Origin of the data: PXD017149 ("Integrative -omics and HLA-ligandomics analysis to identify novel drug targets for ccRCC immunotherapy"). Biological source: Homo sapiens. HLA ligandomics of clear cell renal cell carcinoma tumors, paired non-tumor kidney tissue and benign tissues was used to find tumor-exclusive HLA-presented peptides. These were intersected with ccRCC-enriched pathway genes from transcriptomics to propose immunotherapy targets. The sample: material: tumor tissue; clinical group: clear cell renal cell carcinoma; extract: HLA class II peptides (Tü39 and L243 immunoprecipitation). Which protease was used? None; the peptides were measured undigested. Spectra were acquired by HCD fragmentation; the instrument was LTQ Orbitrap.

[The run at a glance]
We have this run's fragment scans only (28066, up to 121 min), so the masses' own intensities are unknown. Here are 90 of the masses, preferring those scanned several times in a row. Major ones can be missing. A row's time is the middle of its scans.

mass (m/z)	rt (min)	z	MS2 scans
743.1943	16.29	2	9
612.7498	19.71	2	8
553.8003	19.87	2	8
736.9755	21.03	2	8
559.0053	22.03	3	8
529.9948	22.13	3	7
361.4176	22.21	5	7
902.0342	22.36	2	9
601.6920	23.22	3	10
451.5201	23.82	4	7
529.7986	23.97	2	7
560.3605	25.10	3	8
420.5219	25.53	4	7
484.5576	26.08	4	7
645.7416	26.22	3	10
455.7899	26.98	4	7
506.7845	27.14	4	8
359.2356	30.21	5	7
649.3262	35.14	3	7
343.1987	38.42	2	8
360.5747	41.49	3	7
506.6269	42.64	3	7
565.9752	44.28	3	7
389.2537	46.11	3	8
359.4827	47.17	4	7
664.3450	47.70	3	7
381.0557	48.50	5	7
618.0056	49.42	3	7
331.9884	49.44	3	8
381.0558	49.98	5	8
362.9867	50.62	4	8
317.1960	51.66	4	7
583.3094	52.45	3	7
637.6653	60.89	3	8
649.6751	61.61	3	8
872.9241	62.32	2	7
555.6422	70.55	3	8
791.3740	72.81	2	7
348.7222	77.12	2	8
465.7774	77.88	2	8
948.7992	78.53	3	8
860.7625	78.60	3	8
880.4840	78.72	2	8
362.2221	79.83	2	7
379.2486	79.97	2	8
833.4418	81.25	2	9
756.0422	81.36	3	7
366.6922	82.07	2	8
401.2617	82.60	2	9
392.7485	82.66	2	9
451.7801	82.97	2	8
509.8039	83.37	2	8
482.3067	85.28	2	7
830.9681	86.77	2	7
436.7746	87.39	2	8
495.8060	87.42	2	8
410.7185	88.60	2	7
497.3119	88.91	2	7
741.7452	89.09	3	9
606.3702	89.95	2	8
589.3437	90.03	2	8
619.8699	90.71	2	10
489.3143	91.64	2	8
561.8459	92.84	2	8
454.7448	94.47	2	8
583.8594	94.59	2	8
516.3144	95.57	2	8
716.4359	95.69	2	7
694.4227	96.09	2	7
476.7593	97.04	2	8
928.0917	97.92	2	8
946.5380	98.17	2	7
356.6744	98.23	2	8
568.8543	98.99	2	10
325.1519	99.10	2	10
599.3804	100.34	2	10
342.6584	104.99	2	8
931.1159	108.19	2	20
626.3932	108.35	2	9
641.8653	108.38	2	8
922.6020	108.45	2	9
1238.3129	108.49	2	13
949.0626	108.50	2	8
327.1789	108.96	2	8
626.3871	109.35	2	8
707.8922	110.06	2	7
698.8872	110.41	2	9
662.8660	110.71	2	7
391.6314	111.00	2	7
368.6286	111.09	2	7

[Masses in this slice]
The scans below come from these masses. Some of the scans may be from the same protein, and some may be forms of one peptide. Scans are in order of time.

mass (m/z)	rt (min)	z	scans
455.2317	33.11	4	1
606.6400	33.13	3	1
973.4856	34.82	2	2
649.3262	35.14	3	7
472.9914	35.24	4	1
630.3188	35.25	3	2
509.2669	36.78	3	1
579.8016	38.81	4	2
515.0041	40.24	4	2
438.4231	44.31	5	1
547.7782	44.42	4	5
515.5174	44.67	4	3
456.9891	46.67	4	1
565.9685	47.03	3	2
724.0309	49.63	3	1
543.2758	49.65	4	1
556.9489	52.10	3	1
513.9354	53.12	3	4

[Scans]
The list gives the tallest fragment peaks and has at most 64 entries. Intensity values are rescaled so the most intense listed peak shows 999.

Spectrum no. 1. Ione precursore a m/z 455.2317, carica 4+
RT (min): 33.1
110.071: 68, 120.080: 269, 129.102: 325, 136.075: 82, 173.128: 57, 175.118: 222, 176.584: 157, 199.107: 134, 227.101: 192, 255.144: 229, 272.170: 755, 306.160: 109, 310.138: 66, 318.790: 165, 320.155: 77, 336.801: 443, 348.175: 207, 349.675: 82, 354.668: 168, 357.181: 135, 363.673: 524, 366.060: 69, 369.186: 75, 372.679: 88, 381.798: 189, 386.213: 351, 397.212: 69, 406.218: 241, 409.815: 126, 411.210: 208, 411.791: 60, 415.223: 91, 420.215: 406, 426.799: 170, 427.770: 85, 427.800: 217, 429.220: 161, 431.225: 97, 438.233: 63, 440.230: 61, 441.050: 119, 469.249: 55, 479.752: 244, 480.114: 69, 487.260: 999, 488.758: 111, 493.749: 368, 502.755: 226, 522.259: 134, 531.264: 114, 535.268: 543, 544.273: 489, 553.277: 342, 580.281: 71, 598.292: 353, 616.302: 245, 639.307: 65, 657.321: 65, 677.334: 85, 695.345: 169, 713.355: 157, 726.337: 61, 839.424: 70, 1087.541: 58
Assignment: EPHRHSIFTPETNPR
Certainty: very high, 99%
Source protein: Plasminogen (PLG, P00747)
Fragment annotation:
110.07,Imm-H
120.08,Imm-F
175.12,y1
199.11,a2
227.10,b2
255.14,y2-NH3
272.17,y2
320.16,b5-H2O²⁺
348.18,y6-H2O²⁺
357.18,y6²⁺
363.67,b6-H2O²⁺
369.19,b9³⁺
372.68,b6²⁺
386.21,y3
420.22,b7-H2O²⁺
429.22,b7²⁺
431.23,int. HRH
469.25,y4-H2O
487.26,y4
493.75,b8-H2O²⁺
502.76,b8²⁺
544.27,b9-H2O²⁺
553.28,b9²⁺
598.29,y5-H2O
616.30,y5
639.31,b5-H2O
657.32,b5
695.35,y6-H2O
713.36,y6
726.34,b6-H2O
839.42,b7-H2O
1087.54,b9-H2O

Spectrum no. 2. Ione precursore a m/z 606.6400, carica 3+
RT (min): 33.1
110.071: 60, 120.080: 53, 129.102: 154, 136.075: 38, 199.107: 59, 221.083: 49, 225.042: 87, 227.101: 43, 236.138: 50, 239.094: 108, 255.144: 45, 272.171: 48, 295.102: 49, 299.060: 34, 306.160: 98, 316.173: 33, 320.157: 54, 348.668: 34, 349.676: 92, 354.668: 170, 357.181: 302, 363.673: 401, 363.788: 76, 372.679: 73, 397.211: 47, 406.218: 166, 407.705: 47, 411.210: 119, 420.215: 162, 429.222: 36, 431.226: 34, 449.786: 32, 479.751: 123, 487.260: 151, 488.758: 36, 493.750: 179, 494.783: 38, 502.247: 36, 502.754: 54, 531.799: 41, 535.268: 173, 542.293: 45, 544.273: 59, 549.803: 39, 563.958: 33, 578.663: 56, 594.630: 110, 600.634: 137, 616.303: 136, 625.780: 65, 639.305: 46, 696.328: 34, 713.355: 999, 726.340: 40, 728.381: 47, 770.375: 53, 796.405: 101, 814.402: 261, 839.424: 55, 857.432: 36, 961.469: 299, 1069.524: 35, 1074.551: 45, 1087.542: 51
Same neutral mass as scan 1, at another charge and at about the same time. Recurring here: that scan's b6²⁺, b7²⁺, b8²⁺, y2, y4, y5, y6 and y6²⁺.
Assignment: EPHRHSIFTPETNPR
Certainty: very high, 99%
Source protein: Plasminogen (PLG, P00747)
Fragment annotation:
110.07,Imm-H
120.08,Imm-F
199.11,a2
227.10,b2
255.14,y2-NH3
272.17,y2
320.16,b5-H2O²⁺
348.67,y6-NH3²⁺
357.18,y6²⁺
363.67,b6-H2O²⁺
372.68,b6²⁺
407.71,y7²⁺
420.22,b7-H2O²⁺
429.22,b7²⁺
431.23,int. HRH
487.26,y4
493.75,b8-H2O²⁺
502.25,b4-H2O
502.75,b8²⁺
544.27,b9-H2O²⁺
600.63,precursor-H2O³⁺
616.30,y5
639.31,b5-H2O
696.33,y6-NH3
713.36,y6
726.34,b6-H2O
796.41,y13²⁺
814.40,y7
839.42,b7-H2O
857.43,b7
961.47,y8
1074.55,y9
1087.54,b9-H2O

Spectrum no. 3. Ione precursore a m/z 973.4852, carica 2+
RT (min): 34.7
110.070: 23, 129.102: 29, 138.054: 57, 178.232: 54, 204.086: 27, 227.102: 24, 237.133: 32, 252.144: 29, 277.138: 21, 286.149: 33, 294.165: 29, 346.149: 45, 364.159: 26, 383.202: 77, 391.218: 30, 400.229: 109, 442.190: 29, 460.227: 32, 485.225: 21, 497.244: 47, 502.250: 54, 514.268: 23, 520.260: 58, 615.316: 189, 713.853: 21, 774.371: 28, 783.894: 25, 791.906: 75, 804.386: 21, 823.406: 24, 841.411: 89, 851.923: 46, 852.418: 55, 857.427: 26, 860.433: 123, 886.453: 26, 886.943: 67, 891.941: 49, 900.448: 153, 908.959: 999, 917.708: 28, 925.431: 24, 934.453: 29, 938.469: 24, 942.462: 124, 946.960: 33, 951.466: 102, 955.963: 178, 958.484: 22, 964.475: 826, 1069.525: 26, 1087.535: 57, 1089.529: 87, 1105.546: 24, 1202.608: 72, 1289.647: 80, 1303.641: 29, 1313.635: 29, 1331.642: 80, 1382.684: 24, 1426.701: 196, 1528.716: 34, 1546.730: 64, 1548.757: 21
Against scan 2, this peptide measures about 128.06 Da heavier. The peaks in common include scan 2's b2 and b7. Shifted by that mass: that scan's y2 to 400.23 (y4 here), y4 to 615.32 (y6 here), y6 to 841.41 (y8 here), y7 to 942.46 (y9 here), y8 to 1089.53 (y10 here).
Assignment: EPHRHSIFTPETNPRAG
Certainty: very high, 99%
Source protein: Plasminogen (PLG, P00747)
Fragment annotation:
110.07,Imm-H
227.10,b2
286.15,y3-NH3
294.17,int. HR
346.15,b3-H2O
364.16,b3
383.20,y4-NH3
391.22,int. PHR
400.23,y4
442.19,int. PETN
497.24,y5-NH3
502.25,b4-H2O
514.27,y5
520.26,b4
615.32,y6
713.85,y13²⁺
791.91,y14²⁺
823.41,y8-H2O
841.41,y8
851.92,y15-NH3²⁺
852.42,y15-NH3²⁺ M+1
857.43,b7
860.43,y15²⁺
891.94,b15-NH3²⁺
900.45,b15²⁺
908.96,y16²⁺
925.43,y9-NH3
942.46,y9
964.48,precursor-H2O²⁺
1087.54,b9-H2O
1089.53,y10
1105.55,b9
1202.61,b10
1289.65,y12
1303.64,a11
1313.64,b11-H2O
1331.64,b11
1426.70,y13
1528.72,b13-H2O
1546.73,b13

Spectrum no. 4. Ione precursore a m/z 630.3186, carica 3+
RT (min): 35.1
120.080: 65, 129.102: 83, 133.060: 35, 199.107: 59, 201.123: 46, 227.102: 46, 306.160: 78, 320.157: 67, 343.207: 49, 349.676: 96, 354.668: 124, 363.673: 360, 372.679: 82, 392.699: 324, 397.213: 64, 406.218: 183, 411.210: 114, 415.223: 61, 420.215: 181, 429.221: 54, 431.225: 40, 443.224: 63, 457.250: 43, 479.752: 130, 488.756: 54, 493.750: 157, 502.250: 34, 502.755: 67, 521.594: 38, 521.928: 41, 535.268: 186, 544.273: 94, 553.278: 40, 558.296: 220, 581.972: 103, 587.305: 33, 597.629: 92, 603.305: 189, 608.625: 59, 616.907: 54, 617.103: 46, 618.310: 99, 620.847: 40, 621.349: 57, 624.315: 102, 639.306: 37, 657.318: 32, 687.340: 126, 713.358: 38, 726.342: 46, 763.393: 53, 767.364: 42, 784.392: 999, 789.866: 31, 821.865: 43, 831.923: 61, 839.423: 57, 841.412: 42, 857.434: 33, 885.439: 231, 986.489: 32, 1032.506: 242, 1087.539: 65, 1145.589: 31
Relative to scan 3, the neutral mass is about 57.02 Da lighter. Shared peaks include scan 3's b2 and b7. Moved by the same mass: that scan's y4 to 343.21 (y3 here), y5 to 457.25 (y4 here), y6 to 558.30 (y5 here), y8 to 784.39 (y7 here), y9 to 885.44 (y8 here).
Assignment: EPHRHSIFTPETNPRA
Certainty: very high, 99%
Source protein: Plasminogen (PLG, P00747)
Fragment annotation:
120.08,Imm-F
199.11,a2
201.12,int. SI
227.10,b2
320.16,b5-H2O²⁺
343.21,y3
363.67,b6-H2O²⁺
372.68,b6²⁺
392.70,y7²⁺
420.22,b7-H2O²⁺
429.22,b7²⁺
431.23,int. HRH
443.22,y8²⁺
457.25,y4
493.75,b8-H2O²⁺
502.25,b4-H2O
502.76,b8²⁺
544.27,b9-H2O²⁺
553.28,b9²⁺
558.30,y5
587.31,y15³⁺
624.32,precursor-H2O³⁺
639.31,b5-H2O
657.32,b5
687.34,y6
726.34,b6-H2O
763.39,y13²⁺
767.36,y7-NH3
784.39,y7
831.92,y14²⁺
839.42,b7-H2O
857.43,b7
885.44,y8
986.49,b8-H2O
1032.51,y9
1087.54,b9-H2O
1145.59,y10

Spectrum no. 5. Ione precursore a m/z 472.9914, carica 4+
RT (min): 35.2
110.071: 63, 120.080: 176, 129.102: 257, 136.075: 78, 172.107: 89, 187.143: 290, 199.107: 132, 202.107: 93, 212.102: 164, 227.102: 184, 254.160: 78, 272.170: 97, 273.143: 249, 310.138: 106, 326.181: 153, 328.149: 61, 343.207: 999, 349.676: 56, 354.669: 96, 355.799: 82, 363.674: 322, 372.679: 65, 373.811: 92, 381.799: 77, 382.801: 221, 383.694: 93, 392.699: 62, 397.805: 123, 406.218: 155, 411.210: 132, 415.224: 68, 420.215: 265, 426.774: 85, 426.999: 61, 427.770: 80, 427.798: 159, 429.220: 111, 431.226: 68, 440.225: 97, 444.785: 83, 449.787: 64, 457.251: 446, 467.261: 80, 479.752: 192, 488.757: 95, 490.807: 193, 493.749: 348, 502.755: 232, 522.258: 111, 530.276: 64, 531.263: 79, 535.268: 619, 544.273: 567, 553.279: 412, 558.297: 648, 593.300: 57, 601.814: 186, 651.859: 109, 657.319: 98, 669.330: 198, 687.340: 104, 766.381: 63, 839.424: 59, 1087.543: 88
Same neutral mass as scan 4, in a different charge state and at about the same time. Shared peaks include scan 4's b7²⁺, b8²⁺, b9²⁺, y3, y4, y5, y6 and y7²⁺.
Assignment: EPHRHSIFTPETNPRA
Certainty: very high, 99%
Source protein: Plasminogen (PLG, P00747)
Fragment annotation:
110.07,Imm-H
120.08,Imm-F
172.11,y3²⁺
199.11,a2
212.10,int. NP
227.10,b2
254.16,int. PR
310.14,int. TPE-H2O
326.18,y3-NH3
328.15,int. TPE
343.21,y3
363.67,b6-H2O²⁺
372.68,b6²⁺
383.69,y7-H2O²⁺
392.70,y7²⁺
420.22,b7-H2O²⁺
429.22,b7²⁺
431.23,int. HRH
440.23,y4-NH3
457.25,y4
493.75,b8-H2O²⁺
502.76,b8²⁺
544.27,b9-H2O²⁺
553.28,b9²⁺
558.30,y5
657.32,b5
669.33,y6-H2O
687.34,y6
766.38,y7-H2O
839.42,b7-H2O
1087.54,b9-H2O

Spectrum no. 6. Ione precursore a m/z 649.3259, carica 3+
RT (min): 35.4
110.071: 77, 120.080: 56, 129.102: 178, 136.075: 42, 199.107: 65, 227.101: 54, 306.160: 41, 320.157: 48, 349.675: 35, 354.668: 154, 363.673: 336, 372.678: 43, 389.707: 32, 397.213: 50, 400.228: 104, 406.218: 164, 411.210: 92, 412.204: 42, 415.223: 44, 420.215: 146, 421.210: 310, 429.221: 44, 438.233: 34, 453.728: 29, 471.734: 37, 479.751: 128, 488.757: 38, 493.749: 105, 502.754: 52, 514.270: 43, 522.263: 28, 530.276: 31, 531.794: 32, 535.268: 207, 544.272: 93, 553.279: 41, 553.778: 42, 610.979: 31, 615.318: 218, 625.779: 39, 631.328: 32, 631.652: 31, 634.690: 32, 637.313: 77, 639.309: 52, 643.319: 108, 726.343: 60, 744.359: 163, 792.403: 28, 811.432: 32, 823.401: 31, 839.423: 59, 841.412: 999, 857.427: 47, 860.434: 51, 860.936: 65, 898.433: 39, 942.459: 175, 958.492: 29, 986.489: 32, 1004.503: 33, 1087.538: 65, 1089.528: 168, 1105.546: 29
Same neutral mass as scan 3, at another charge. The peaks in common include that scan's b9, y4, y5, y6, y8, y9, y10 and y15²⁺.
Assignment: EPHRHSIFTPETNPRAG
Certainty: very high, 99%
Source protein: Plasminogen (PLG, P00747)
Fragment annotation:
110.07,Imm-H
120.08,Imm-F
199.11,a2
227.10,b2
320.16,b5-H2O²⁺
363.67,b6-H2O²⁺
372.68,b6²⁺
400.23,y4
412.20,y8-H2O²⁺
420.22,b7-H2O²⁺
421.21,y8²⁺
429.22,b7²⁺
471.73,y9²⁺
493.75,b8-H2O²⁺
502.75,b8²⁺
514.27,y5
544.27,b9-H2O²⁺
553.28,b9²⁺
553.78,b9²⁺ M+1
615.32,y6
639.31,b5-H2O
643.32,precursor-H2O³⁺
726.34,b6-H2O
823.40,y8-H2O
839.42,b7-H2O
841.41,y8
857.43,b7
860.43,y15²⁺
860.94,y15²⁺ M+1
942.46,y9
986.49,b8-H2O
1004.50,b8
1087.54,b9-H2O
1089.53,y10
1105.55,b9

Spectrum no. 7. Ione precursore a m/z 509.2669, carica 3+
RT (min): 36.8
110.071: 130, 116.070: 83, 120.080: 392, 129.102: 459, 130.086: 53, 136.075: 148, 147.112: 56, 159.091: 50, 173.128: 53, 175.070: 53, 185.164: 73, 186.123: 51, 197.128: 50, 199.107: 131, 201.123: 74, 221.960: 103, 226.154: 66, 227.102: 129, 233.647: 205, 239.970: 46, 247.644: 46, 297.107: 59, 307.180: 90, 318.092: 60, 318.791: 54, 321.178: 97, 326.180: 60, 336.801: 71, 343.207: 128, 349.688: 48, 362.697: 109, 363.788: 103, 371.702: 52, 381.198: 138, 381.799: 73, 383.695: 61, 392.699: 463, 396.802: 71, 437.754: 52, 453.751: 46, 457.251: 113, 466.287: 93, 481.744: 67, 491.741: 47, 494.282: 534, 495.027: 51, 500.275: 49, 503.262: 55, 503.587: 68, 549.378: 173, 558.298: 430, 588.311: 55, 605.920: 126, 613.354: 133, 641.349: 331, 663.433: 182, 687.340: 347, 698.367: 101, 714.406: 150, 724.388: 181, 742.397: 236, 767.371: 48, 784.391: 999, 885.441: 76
Compared with scan 4, the neutral mass is about 363.16 Da lighter. Recurring here: that scan's y3, y4, y5, y6, y7, y7²⁺ and y8. Moved by the same mass, divided by the ion's charge: scan 4's b7 to 494.28 (b4 here), b7²⁺ to 247.64 (b4²⁺ here), b8²⁺ to 321.18 (b5²⁺ here), b9²⁺ to 371.70 (b6²⁺ here).
Assignment: RHSIFTPETNPRA
Certainty: very high, 99%
Source protein: Plasminogen (PLG, P00747)
Fragment annotation:
110.07,Imm-H
120.08,Imm-F
173.13,int. SI-CO
199.11,int. TP
201.12,int. SI
227.10,int. PE
247.64,b4²⁺
321.18,b5²⁺
326.18,y3-NH3
343.21,y3
362.70,b6-H2O²⁺
371.70,b6²⁺
381.20,b3
383.70,y7-H2O²⁺
392.70,y7²⁺
457.25,y4
466.29,a4
494.28,b4
503.26,precursor-H2O³⁺
503.59,precursor-NH3³⁺
558.30,y5
613.35,a5
641.35,b5
687.34,y6
714.41,a6
724.39,b6-H2O
742.40,b6
767.37,y7-NH3
784.39,y7
885.44,y8

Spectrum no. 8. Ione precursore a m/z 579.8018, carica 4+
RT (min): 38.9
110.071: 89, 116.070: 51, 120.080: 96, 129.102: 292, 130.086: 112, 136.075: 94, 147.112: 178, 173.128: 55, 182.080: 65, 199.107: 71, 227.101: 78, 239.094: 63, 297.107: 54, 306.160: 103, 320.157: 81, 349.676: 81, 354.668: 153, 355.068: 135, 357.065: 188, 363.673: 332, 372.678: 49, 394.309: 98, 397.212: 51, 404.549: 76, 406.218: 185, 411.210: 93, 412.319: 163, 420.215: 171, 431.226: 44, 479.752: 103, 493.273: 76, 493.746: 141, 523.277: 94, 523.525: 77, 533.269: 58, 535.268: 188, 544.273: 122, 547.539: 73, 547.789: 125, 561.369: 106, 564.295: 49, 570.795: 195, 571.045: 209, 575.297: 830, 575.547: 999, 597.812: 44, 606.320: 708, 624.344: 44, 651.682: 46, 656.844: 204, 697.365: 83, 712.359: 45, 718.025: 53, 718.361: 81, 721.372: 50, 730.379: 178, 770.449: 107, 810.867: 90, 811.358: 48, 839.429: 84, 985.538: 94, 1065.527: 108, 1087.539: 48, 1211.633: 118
Against scan 6, this peptide measures about 370.22 Da heavier. Shared peaks include scan 6's b2 and b6²⁺. Moved by the same mass, divided by the ion's charge: scan 6's y4 to 770.45 (y7 here), y6 to 985.54 (y9 here), y8 to 1211.63 (y11 here), y8²⁺ to 606.32 (y11²⁺ here), y9²⁺ to 656.84 (y12²⁺ here).
Assignment: EPHRHSIFTPETNPRAGLEK
Certainty: high, 90%
Source protein: Plasminogen (PLG, P00747)
Fragment annotation:
110.07,Imm-H
120.08,Imm-F
129.10,y1-H2O
130.09,y1-NH3
147.11,y1
199.11,a2
227.10,b2
320.16,b5-H2O²⁺
363.67,b6-H2O²⁺
372.68,b6²⁺
404.55,y11³⁺
420.22,b7-H2O²⁺
431.23,int. HRH
493.27,y9²⁺
493.75,b8-H2O²⁺
523.28,y18⁴⁺
523.53,y18⁴⁺ M+1
544.27,b9-H2O²⁺
547.54,y19⁴⁺
547.79,y19⁴⁺ M+1
575.30,precursor-H2O⁴⁺
575.55,precursor-NH3⁴⁺
597.81,y11-NH3²⁺
606.32,y11²⁺
624.34,int. PRAGLE
651.68,y17³⁺
656.84,y12²⁺
697.37,y18³⁺
721.37,y13-H2O²⁺
730.38,y13²⁺
770.45,y7
839.43,b7-H2O
985.54,y9
1087.54,b9-H2O
1211.63,y11

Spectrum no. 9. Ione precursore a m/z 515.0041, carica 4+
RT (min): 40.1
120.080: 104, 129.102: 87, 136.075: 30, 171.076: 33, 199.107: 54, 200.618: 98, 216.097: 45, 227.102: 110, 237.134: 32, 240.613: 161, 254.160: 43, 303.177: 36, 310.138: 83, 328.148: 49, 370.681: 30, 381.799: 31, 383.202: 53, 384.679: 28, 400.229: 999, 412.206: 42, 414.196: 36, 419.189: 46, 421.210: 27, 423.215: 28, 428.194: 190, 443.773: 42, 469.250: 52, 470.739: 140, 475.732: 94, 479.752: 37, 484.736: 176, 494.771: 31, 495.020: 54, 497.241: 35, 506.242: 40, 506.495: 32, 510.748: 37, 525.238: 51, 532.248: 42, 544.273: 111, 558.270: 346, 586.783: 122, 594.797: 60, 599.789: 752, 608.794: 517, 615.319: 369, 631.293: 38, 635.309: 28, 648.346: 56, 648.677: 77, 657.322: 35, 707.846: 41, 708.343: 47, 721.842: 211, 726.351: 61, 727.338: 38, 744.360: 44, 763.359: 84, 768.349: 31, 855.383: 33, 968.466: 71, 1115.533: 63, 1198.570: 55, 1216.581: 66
Relative to scan 6, this peptide measures about 111.03 Da heavier. The peaks in common include that scan's y4, y6 and y8²⁺. Shifted by that mass, divided by the ion's charge: scan 6's b6²⁺ to 428.19 (b7²⁺ here), b7 to 968.47 (b8 here), b7²⁺ to 484.74 (b8²⁺ here), b8 to 1115.53 (b9 here), b8²⁺ to 558.27 (b9²⁺ here).
Assignment: [Gln->pyro-Glu]-QEPHRHSIFTPETNPRAG
Certainty: very high, 99%
Source protein: Plasminogen (PLG, P00747)
Fragment annotation:
120.08,Imm-F
199.11,int. TP
200.62,y4²⁺
216.10,int. TN
227.10,int. EP
254.16,int. PR
303.18,y3
310.14,a3
328.15,int. TPE
383.20,y4-NH3
384.68,b6²⁺
400.23,y4
412.21,y8-H2O²⁺
419.19,b7-H2O²⁺
421.21,y8²⁺
428.19,b7²⁺
469.25,int. TNPR
475.73,b8-H2O²⁺
484.74,b8²⁺
497.24,y5-NH3
510.75,precursor-NH3⁴⁺
558.27,b9²⁺
599.79,b10-H2O²⁺
608.79,b10²⁺
615.32,y6
631.29,b5
657.32,b11²⁺
721.84,b12²⁺
726.35,y7-H2O
727.34,y7-NH3
744.36,y7
763.36,b13-H2O²⁺
768.35,b6
855.38,b7
968.47,b8
1115.53,b9
1198.57,b10-H2O
1216.58,b10

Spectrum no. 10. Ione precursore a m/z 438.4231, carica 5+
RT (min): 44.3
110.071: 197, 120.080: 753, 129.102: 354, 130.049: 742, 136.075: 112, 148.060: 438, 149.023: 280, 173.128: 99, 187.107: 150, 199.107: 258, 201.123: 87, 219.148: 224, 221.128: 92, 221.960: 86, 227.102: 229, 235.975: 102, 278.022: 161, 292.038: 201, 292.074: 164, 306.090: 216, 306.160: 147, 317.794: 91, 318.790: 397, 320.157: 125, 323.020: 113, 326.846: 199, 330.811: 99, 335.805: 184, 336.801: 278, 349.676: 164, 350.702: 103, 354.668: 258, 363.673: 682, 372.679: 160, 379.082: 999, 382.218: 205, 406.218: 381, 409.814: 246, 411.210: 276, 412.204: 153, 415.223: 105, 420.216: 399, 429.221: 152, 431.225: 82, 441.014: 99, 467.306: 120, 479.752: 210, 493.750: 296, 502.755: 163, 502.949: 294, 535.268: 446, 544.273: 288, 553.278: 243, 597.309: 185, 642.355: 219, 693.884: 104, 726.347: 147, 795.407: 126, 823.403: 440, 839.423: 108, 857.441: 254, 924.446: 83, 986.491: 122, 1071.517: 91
Relative to scan 8, the neutral mass is about 128.10 Da lighter. Shared peaks include scan 8's b2 and b6²⁺. Shifted by that mass: scan 8's y7 to 642.36 (y6 here).
Assignment: EPHRHSIFTPETNPRAGLE
Certainty: high, 85%
Next best: anything else (very low, 15%)
Source protein: Plasminogen (PLG, P00747)
Fragment annotation:
110.07,Imm-H
120.08,Imm-F
130.05,y1-H2O
148.06,y1
199.11,a2
227.10,b2
320.16,b5-H2O²⁺
363.67,b6-H2O²⁺
372.68,b6²⁺
382.22,int. PRAG
420.22,b7-H2O²⁺
429.22,b7²⁺
431.23,int. HRH
493.75,y9²⁺
502.76,b8²⁺
544.27,b9-H2O²⁺
553.28,b9²⁺
642.36,y6
726.35,b6-H2O
839.42,b7-H2O
857.44,b7
986.49,y9

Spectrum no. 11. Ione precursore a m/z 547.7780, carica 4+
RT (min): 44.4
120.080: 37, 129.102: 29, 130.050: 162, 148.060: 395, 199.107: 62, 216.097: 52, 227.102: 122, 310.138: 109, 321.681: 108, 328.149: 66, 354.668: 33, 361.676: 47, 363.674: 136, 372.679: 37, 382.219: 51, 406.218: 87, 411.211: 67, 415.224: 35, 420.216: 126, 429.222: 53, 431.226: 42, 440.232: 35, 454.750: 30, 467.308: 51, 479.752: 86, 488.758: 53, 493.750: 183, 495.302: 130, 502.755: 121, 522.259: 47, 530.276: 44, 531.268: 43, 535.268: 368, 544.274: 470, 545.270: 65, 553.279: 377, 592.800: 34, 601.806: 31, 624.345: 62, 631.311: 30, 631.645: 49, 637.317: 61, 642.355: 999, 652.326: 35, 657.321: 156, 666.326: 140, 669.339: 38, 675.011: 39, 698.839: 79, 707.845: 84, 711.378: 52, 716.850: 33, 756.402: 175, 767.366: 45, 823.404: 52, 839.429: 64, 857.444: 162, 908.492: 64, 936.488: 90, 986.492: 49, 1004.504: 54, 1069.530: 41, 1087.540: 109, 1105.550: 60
Same neutral mass as scan 10, in a different charge state and at about the same time. Recurring here: scan 10's b7, b7²⁺, b8²⁺, b9²⁺, y1, y6, y9 and y9²⁺.
Assignment: EPHRHSIFTPETNPRAGLE
Certainty: high, 95%
Source protein: Plasminogen (PLG, P00747)
Fragment annotation:
120.08,Imm-F
130.05,y1-H2O
148.06,y1
199.11,a2
216.10,int. TN
227.10,b2
310.14,int. TPE-H2O
321.68,y6²⁺
328.15,int. TPE
363.67,b6-H2O²⁺
372.68,b6²⁺
382.22,int. PRAG
420.22,b7-H2O²⁺
429.22,b7²⁺
431.23,int. HRH
493.75,y9²⁺
495.30,int. PRAGL
502.76,b8²⁺
544.27,b9-H2O²⁺
553.28,b9²⁺
592.80,y11²⁺
601.81,b10²⁺
624.35,y6-H2O
642.36,y6
657.32,b5
666.33,b11²⁺
707.85,b12-H2O²⁺
716.85,b12²⁺
756.40,y7
839.43,b7-H2O
857.44,b7
986.49,y9
1004.50,b8
1087.54,b9-H2O
1105.55,b9

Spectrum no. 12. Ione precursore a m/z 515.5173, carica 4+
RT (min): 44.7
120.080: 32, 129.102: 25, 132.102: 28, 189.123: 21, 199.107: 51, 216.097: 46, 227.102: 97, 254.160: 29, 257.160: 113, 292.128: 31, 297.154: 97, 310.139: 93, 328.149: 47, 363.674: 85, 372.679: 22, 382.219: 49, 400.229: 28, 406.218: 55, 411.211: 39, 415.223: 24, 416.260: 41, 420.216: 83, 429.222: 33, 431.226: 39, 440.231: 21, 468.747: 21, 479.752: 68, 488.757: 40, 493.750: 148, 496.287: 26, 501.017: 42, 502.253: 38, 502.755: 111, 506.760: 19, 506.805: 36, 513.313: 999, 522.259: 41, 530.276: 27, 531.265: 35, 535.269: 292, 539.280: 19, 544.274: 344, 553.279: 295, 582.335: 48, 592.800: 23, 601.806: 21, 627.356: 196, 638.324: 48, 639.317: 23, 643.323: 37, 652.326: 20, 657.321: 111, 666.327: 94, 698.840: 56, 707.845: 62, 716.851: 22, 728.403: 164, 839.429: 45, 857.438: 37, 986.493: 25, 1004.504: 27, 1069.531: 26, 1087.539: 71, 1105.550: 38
Relative to scan 6, the neutral mass is about 113.08 Da heavier. The peaks in common include that scan's b2, b6²⁺, b7, b7²⁺, b8, b8²⁺, b9 and b9²⁺. Shifted by that mass: scan 6's y4 to 513.31 (y5 here), y5 to 627.36 (y6 here), y6 to 728.40 (y7 here).
Assignment: EPHRHSIFTPETNPRAGL
Certainty: very high, 99%
Source protein: Plasminogen (PLG, P00747)
Fragment annotation:
120.08,Imm-F
132.10,y1
189.12,y2
199.11,a2
216.10,int. TN
227.10,b2
254.16,int. PR
257.16,y5²⁺
310.14,int. TPE-H2O
328.15,int. TPE
363.67,b6-H2O²⁺
372.68,b6²⁺
382.22,int. PRAG
416.26,y4
420.22,b7-H2O²⁺
429.22,b7²⁺
431.23,int. HRH
468.75,y9-H2O²⁺
493.75,b8-H2O²⁺
496.29,y5-NH3
502.25,b4-H2O
502.76,b8²⁺
513.31,y5
544.27,b9-H2O²⁺
553.28,b9²⁺
592.80,b10-H2O²⁺
601.81,b10²⁺
627.36,y6
643.32,b17³⁺
657.32,b5
666.33,b11²⁺
707.85,b12-H2O²⁺
716.85,b12²⁺
728.40,y7
839.43,b7-H2O
857.44,b7
986.49,b8-H2O
1004.50,b8
1087.54,b9-H2O
1105.55,b9

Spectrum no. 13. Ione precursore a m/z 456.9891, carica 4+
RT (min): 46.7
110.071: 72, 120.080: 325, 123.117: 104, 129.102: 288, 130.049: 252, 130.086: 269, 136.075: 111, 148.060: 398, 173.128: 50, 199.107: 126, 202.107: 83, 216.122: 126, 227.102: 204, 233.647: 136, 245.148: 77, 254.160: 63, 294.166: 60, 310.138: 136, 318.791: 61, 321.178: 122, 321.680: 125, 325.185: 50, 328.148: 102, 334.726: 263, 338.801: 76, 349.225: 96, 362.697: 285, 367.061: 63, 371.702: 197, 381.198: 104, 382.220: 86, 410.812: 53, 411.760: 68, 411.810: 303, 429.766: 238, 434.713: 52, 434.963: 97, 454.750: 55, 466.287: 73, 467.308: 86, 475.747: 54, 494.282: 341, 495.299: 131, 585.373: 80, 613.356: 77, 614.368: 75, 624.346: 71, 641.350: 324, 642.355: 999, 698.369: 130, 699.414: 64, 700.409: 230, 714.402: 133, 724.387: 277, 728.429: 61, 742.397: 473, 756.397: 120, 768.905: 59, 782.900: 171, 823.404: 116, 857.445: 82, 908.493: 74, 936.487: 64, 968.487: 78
Against scan 7, this peptide measures about 299.15 Da heavier. The peaks in common include scan 7's b3, b4, b5, b5²⁺, b6 and b6²⁺. Shifted by that mass: scan 7's y3 to 642.36 (y6 here), y4 to 756.40 (y7 here), y5 to 857.45 (y8 here).
Assignment: RHSIFTPETNPRAGLE
Certainty: very high, 99%
Source protein: Plasminogen (PLG, P00747)
Fragment annotation:
110.07,Imm-H
120.08,Imm-F
130.05,y1-H2O
148.06,y1
199.11,int. TP
227.10,int. PE
254.16,int. PR
294.17,b2
310.14,int. TPE-H2O
321.18,b5²⁺
321.68,y6²⁺
328.15,int. TPE
362.70,b6-H2O²⁺
371.70,b6²⁺
381.20,b3
382.22,int. PRAG
466.29,a4
475.75,b8-H2O²⁺
494.28,b4
495.30,int. PRAGL
613.36,a5
624.35,y6-H2O
641.35,b5
642.36,y6
714.40,a6
724.39,b6-H2O
742.40,b6
756.40,y7
782.90,b14²⁺
857.45,y8
968.49,b8

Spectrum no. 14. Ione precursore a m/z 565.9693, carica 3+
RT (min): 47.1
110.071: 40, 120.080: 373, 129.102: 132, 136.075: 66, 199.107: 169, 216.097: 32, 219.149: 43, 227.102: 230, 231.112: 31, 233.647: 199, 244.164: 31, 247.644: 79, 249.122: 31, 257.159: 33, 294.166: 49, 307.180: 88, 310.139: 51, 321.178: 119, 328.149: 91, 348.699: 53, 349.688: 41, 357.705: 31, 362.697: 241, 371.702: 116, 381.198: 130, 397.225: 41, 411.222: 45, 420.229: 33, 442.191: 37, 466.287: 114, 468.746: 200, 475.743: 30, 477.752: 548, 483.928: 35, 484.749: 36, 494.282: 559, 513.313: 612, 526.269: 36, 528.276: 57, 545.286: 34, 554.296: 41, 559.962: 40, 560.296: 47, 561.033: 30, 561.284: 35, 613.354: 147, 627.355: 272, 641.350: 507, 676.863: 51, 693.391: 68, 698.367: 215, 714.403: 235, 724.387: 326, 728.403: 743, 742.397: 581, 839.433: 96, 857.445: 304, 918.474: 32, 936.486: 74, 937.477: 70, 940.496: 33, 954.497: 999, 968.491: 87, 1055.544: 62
Relative to scan 13, the neutral mass is about 129.04 Da lighter. The peaks in common include scan 13's b2, b3, b4, b5, b5²⁺, b6, b6²⁺ and b8. Moved by the same mass, divided by the ion's charge: that scan's y6 to 513.31 (y5 here), y6²⁺ to 257.16 (y5²⁺ here), y7 to 627.36 (y6 here), y8 to 728.40 (y7 here).
Assignment: RHSIFTPETNPRAGL
Certainty: very high, 99%
Source protein: Plasminogen (PLG, P00747)
Fragment annotation:
110.07,Imm-H
120.08,Imm-F
199.11,int. TP
216.10,int. TN
227.10,int. PE
231.11,int. FT-H2O
247.64,b4²⁺
249.12,int. FT
257.16,y5²⁺
294.17,b2
310.14,int. TPE-H2O
321.18,b5²⁺
328.15,int. TPE
362.70,b6-H2O²⁺
371.70,b6²⁺
381.20,b3
411.22,b7-H2O²⁺
420.23,b7²⁺
442.19,int. PETN
466.29,a4
468.75,y9-H2O²⁺
475.74,b8-H2O²⁺
477.75,y9²⁺
484.75,b8²⁺
494.28,b4
513.31,y5
526.27,b9-H2O²⁺
528.28,y10²⁺
559.96,precursor-H2O³⁺
560.30,precursor-NH3³⁺
613.35,a5
627.36,y6
641.35,b5
714.40,a6
724.39,b6-H2O
728.40,y7
742.40,b6
839.43,y8-H2O
857.45,y8
936.49,y9-H2O
937.48,y9-NH3
940.50,a8
954.50,y9
968.49,b8
1055.54,y10

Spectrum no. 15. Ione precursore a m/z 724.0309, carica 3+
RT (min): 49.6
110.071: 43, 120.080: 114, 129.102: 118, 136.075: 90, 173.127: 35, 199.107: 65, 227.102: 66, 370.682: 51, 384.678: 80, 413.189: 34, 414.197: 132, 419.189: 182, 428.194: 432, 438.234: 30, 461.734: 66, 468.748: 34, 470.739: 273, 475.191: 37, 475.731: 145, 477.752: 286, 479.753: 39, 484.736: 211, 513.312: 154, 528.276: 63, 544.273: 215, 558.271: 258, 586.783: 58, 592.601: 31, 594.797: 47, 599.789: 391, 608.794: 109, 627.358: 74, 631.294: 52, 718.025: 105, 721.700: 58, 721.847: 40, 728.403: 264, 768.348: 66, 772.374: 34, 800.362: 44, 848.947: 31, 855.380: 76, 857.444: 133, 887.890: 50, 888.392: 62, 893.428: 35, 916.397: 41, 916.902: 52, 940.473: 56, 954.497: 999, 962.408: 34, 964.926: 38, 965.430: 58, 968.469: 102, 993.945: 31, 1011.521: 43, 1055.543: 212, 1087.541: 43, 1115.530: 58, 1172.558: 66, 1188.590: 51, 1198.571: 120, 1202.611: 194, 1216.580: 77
Relative to scan 9, this peptide measures about 113.08 Da heavier. Shared peaks include scan 9's b7²⁺, b8, b8²⁺, b9, b9²⁺, b10, b10²⁺ and b12²⁺. Moved by the same mass, divided by the ion's charge: scan 9's y4 to 513.31 (y5 here), y6 to 728.40 (y7 here), y7 to 857.44 (y8 here), y8²⁺ to 477.75 (y9²⁺ here).
Assignment: [Gln->pyro-Glu]-QEPHRHSIFTPETNPRAGL
Certainty: very high, 99%
Source protein: Plasminogen (PLG, P00747)
Fragment annotation:
110.07,Imm-H
120.08,Imm-F
199.11,int. TP
227.10,int. EP
384.68,b6²⁺
419.19,b7-H2O²⁺
428.19,b7²⁺
468.75,y9-H2O²⁺
475.19,b4
475.73,b8-H2O²⁺
477.75,y9²⁺
484.74,b8²⁺
513.31,y5
528.28,y10²⁺
558.27,b9²⁺
599.79,b10-H2O²⁺
608.79,b10²⁺
627.36,y6
631.29,b5
718.03,precursor-H2O³⁺
721.85,b12²⁺
728.40,y7
768.35,b6
855.38,b7
857.44,y8
940.47,a8
954.50,y9
968.47,b8
1055.54,y10
1087.54,a9
1115.53,b9
1188.59,a10
1198.57,b10-H2O
1202.61,y11
1216.58,b10

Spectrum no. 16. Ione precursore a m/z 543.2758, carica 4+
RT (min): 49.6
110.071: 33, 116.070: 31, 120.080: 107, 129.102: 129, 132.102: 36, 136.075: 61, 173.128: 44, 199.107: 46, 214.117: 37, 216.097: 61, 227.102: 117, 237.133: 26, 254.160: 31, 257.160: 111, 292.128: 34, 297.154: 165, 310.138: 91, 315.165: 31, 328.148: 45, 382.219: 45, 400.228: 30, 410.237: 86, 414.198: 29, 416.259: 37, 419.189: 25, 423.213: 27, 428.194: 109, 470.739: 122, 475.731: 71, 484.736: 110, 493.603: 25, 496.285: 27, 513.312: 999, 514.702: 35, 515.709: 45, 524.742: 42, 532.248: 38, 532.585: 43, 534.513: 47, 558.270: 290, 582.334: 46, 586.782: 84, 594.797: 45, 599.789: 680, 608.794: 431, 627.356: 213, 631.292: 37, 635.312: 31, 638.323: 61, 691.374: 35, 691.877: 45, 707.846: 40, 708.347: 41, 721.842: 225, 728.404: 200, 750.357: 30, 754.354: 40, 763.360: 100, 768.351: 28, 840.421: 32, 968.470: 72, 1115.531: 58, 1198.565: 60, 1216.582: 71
Same neutral mass as scan 15, at another charge and at about the same time. Recurring here: that scan's b9, b9²⁺, b10, b10²⁺, b12²⁺, y5, y6 and y7.
Assignment: [Gln->pyro-Glu]-QEPHRHSIFTPETNPRAGL
Certainty: very high, 99%
Source protein: Plasminogen (PLG, P00747)
Fragment annotation:
110.07,Imm-H
120.08,Imm-F
132.10,y1
199.11,int. TP
216.10,int. TN
227.10,int. EP
254.16,int. PR
257.16,y5²⁺
310.14,a3
328.15,int. TPE
382.22,int. PRAG
416.26,y4
419.19,b7-H2O²⁺
428.19,b7²⁺
475.73,b8-H2O²⁺
484.74,b8²⁺
496.29,y5-NH3
513.31,y5
558.27,b9²⁺
599.79,b10-H2O²⁺
608.79,b10²⁺
627.36,y6
631.29,b5
721.84,b12²⁺
728.40,y7
763.36,b13-H2O²⁺
768.35,b6
840.42,y8-NH3
968.47,b8
1115.53,b9
1198.57,b10-H2O
1216.58,b10

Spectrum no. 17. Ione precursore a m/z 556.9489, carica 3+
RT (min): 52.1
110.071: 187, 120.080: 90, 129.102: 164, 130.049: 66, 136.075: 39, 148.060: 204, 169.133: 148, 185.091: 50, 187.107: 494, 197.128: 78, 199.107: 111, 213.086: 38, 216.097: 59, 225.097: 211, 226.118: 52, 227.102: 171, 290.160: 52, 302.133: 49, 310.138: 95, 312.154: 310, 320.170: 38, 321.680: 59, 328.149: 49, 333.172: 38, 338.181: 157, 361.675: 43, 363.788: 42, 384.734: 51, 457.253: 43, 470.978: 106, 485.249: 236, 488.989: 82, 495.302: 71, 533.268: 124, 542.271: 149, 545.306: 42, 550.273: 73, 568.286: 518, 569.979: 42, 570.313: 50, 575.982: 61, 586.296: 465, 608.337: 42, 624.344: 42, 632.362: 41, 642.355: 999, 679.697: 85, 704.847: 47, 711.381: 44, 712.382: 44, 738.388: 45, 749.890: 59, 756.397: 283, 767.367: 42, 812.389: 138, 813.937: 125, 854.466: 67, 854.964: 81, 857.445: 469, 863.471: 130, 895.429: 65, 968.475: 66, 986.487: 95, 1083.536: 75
Relative to scan 13, this peptide measures about 156.10 Da lighter. Recurring here: scan 13's y1, y6, y6²⁺, y7 and y8. Shifted by that mass: scan 13's b3 to 225.10 (b2 here), b4 to 338.18 (b3 here), b5 to 485.25 (b4 here), b6 to 586.30 (b5 here), b8 to 812.39 (b7 here).
Assignment: HSIFTPETNPRAGLE
Certainty: very high, 99%
Source protein: Plasminogen (PLG, P00747)
Fragment annotation:
110.07,Imm-H
120.08,Imm-F
130.05,y1-H2O
148.06,y1
199.11,int. TP
216.10,int. TN
225.10,b2
227.10,int. PE
310.14,int. TPE-H2O
320.17,b3-H2O
321.68,y6²⁺
328.15,int. TPE
333.17,b6-H2O²⁺
338.18,b3
457.25,a4
485.25,b4
495.30,int. PRAGL
533.27,y10-H2O²⁺
542.27,y10²⁺
545.31,y5
568.29,b5-H2O
586.30,b5
624.34,y6-H2O
642.36,y6
704.85,b13²⁺
738.39,y7-H2O
756.40,y7
812.39,b7
857.45,y8
895.43,b8-H2O
968.48,y9-H2O
986.49,y9
1083.54,y10

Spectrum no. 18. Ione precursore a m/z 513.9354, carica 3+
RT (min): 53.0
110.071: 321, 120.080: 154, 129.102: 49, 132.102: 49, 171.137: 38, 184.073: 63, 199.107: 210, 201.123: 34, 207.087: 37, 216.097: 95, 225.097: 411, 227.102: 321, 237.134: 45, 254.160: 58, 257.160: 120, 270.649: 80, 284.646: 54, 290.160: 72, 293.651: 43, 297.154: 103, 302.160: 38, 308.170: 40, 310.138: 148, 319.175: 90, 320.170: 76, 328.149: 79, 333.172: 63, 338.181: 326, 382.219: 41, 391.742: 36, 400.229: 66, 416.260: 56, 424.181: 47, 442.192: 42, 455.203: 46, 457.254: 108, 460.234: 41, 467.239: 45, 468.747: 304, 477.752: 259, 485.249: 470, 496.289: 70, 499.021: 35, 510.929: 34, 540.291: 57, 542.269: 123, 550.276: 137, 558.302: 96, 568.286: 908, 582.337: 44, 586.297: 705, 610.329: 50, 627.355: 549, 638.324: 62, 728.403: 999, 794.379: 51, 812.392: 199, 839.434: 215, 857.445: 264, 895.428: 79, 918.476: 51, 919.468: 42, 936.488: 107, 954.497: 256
Compared with scan 17, the neutral mass is about 129.04 Da lighter. The peaks in common include that scan's b2, b3, b4, b5 and b7. Shifted by that mass, divided by the ion's charge: scan 17's y5 to 416.26 (y4 here), y6²⁺ to 257.16 (y5²⁺ here), y7 to 627.36 (y6 here), y8 to 728.40 (y7 here), y9 to 857.45 (y8 here).
Assignment: HSIFTPETNPRAGL
Certainty: very high, 99%
Source protein: Plasminogen (PLG, P00747)
Fragment annotation:
110.07,Imm-H
120.08,Imm-F
132.10,y1
199.11,int. TP
201.12,int. SI
207.09,b2-H2O
216.10,int. TN
225.10,b2
227.10,int. PE
254.16,int. PR
257.16,y5²⁺
284.65,b5-H2O²⁺
293.65,b5²⁺
310.14,int. TPE-H2O
320.17,b3-H2O
328.15,int. TPE
333.17,b6-H2O²⁺
338.18,b3
382.22,int. PRAG
416.26,y4
442.19,int. PETN
457.25,a4
467.24,b4-H2O
468.75,y9-H2O²⁺
477.75,y9²⁺
485.25,b4
496.29,y5-NH3
558.30,a5
568.29,b5-H2O
586.30,b5
610.33,y6-NH3
627.36,y6
728.40,y7
794.38,b7-H2O
812.39,b7
839.43,y8-H2O
857.45,y8
895.43,b8-H2O
936.49,y9-H2O
954.50,y9

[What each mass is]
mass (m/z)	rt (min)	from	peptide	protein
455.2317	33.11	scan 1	EPHRHSIFTPETNPR	PLG
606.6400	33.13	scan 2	EPHRHSIFTPETNPR	PLG
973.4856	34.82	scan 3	EPHRHSIFTPETNPRAG	PLG
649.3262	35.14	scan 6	EPHRHSIFTPETNPRAG	PLG
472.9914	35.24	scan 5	EPHRHSIFTPETNPRA	PLG
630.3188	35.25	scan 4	EPHRHSIFTPETNPRA	PLG
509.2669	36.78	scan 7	RHSIFTPETNPRA	PLG
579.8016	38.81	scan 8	EPHRHSIFTPETNPRAGLEK	PLG
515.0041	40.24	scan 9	[Gln->pyro-Glu]-QEPHRHSIFTPETNPRAG	PLG
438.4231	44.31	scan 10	EPHRHSIFTPETNPRAGLE	PLG
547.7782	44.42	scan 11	EPHRHSIFTPETNPRAGLE	PLG
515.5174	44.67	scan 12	EPHRHSIFTPETNPRAGL	PLG
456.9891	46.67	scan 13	RHSIFTPETNPRAGLE	PLG
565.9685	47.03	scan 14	RHSIFTPETNPRAGL	PLG
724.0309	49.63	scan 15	[Gln->pyro-Glu]-QEPHRHSIFTPETNPRAGL	PLG
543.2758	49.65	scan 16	[Gln->pyro-Glu]-QEPHRHSIFTPETNPRAGL	PLG
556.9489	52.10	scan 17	HSIFTPETNPRAGLE	PLG
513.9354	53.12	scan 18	HSIFTPETNPRAGL	PLG

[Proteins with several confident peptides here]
- Scans 1, 2, 3, 4, 5, 6, 7, 8, 9, 10, 11, 12, 13, 14, 15, 16, 17 and 18: 13 peptides of Plasminogen (PLG, P00747). These scans cover residues 508-528 of its 810 residues.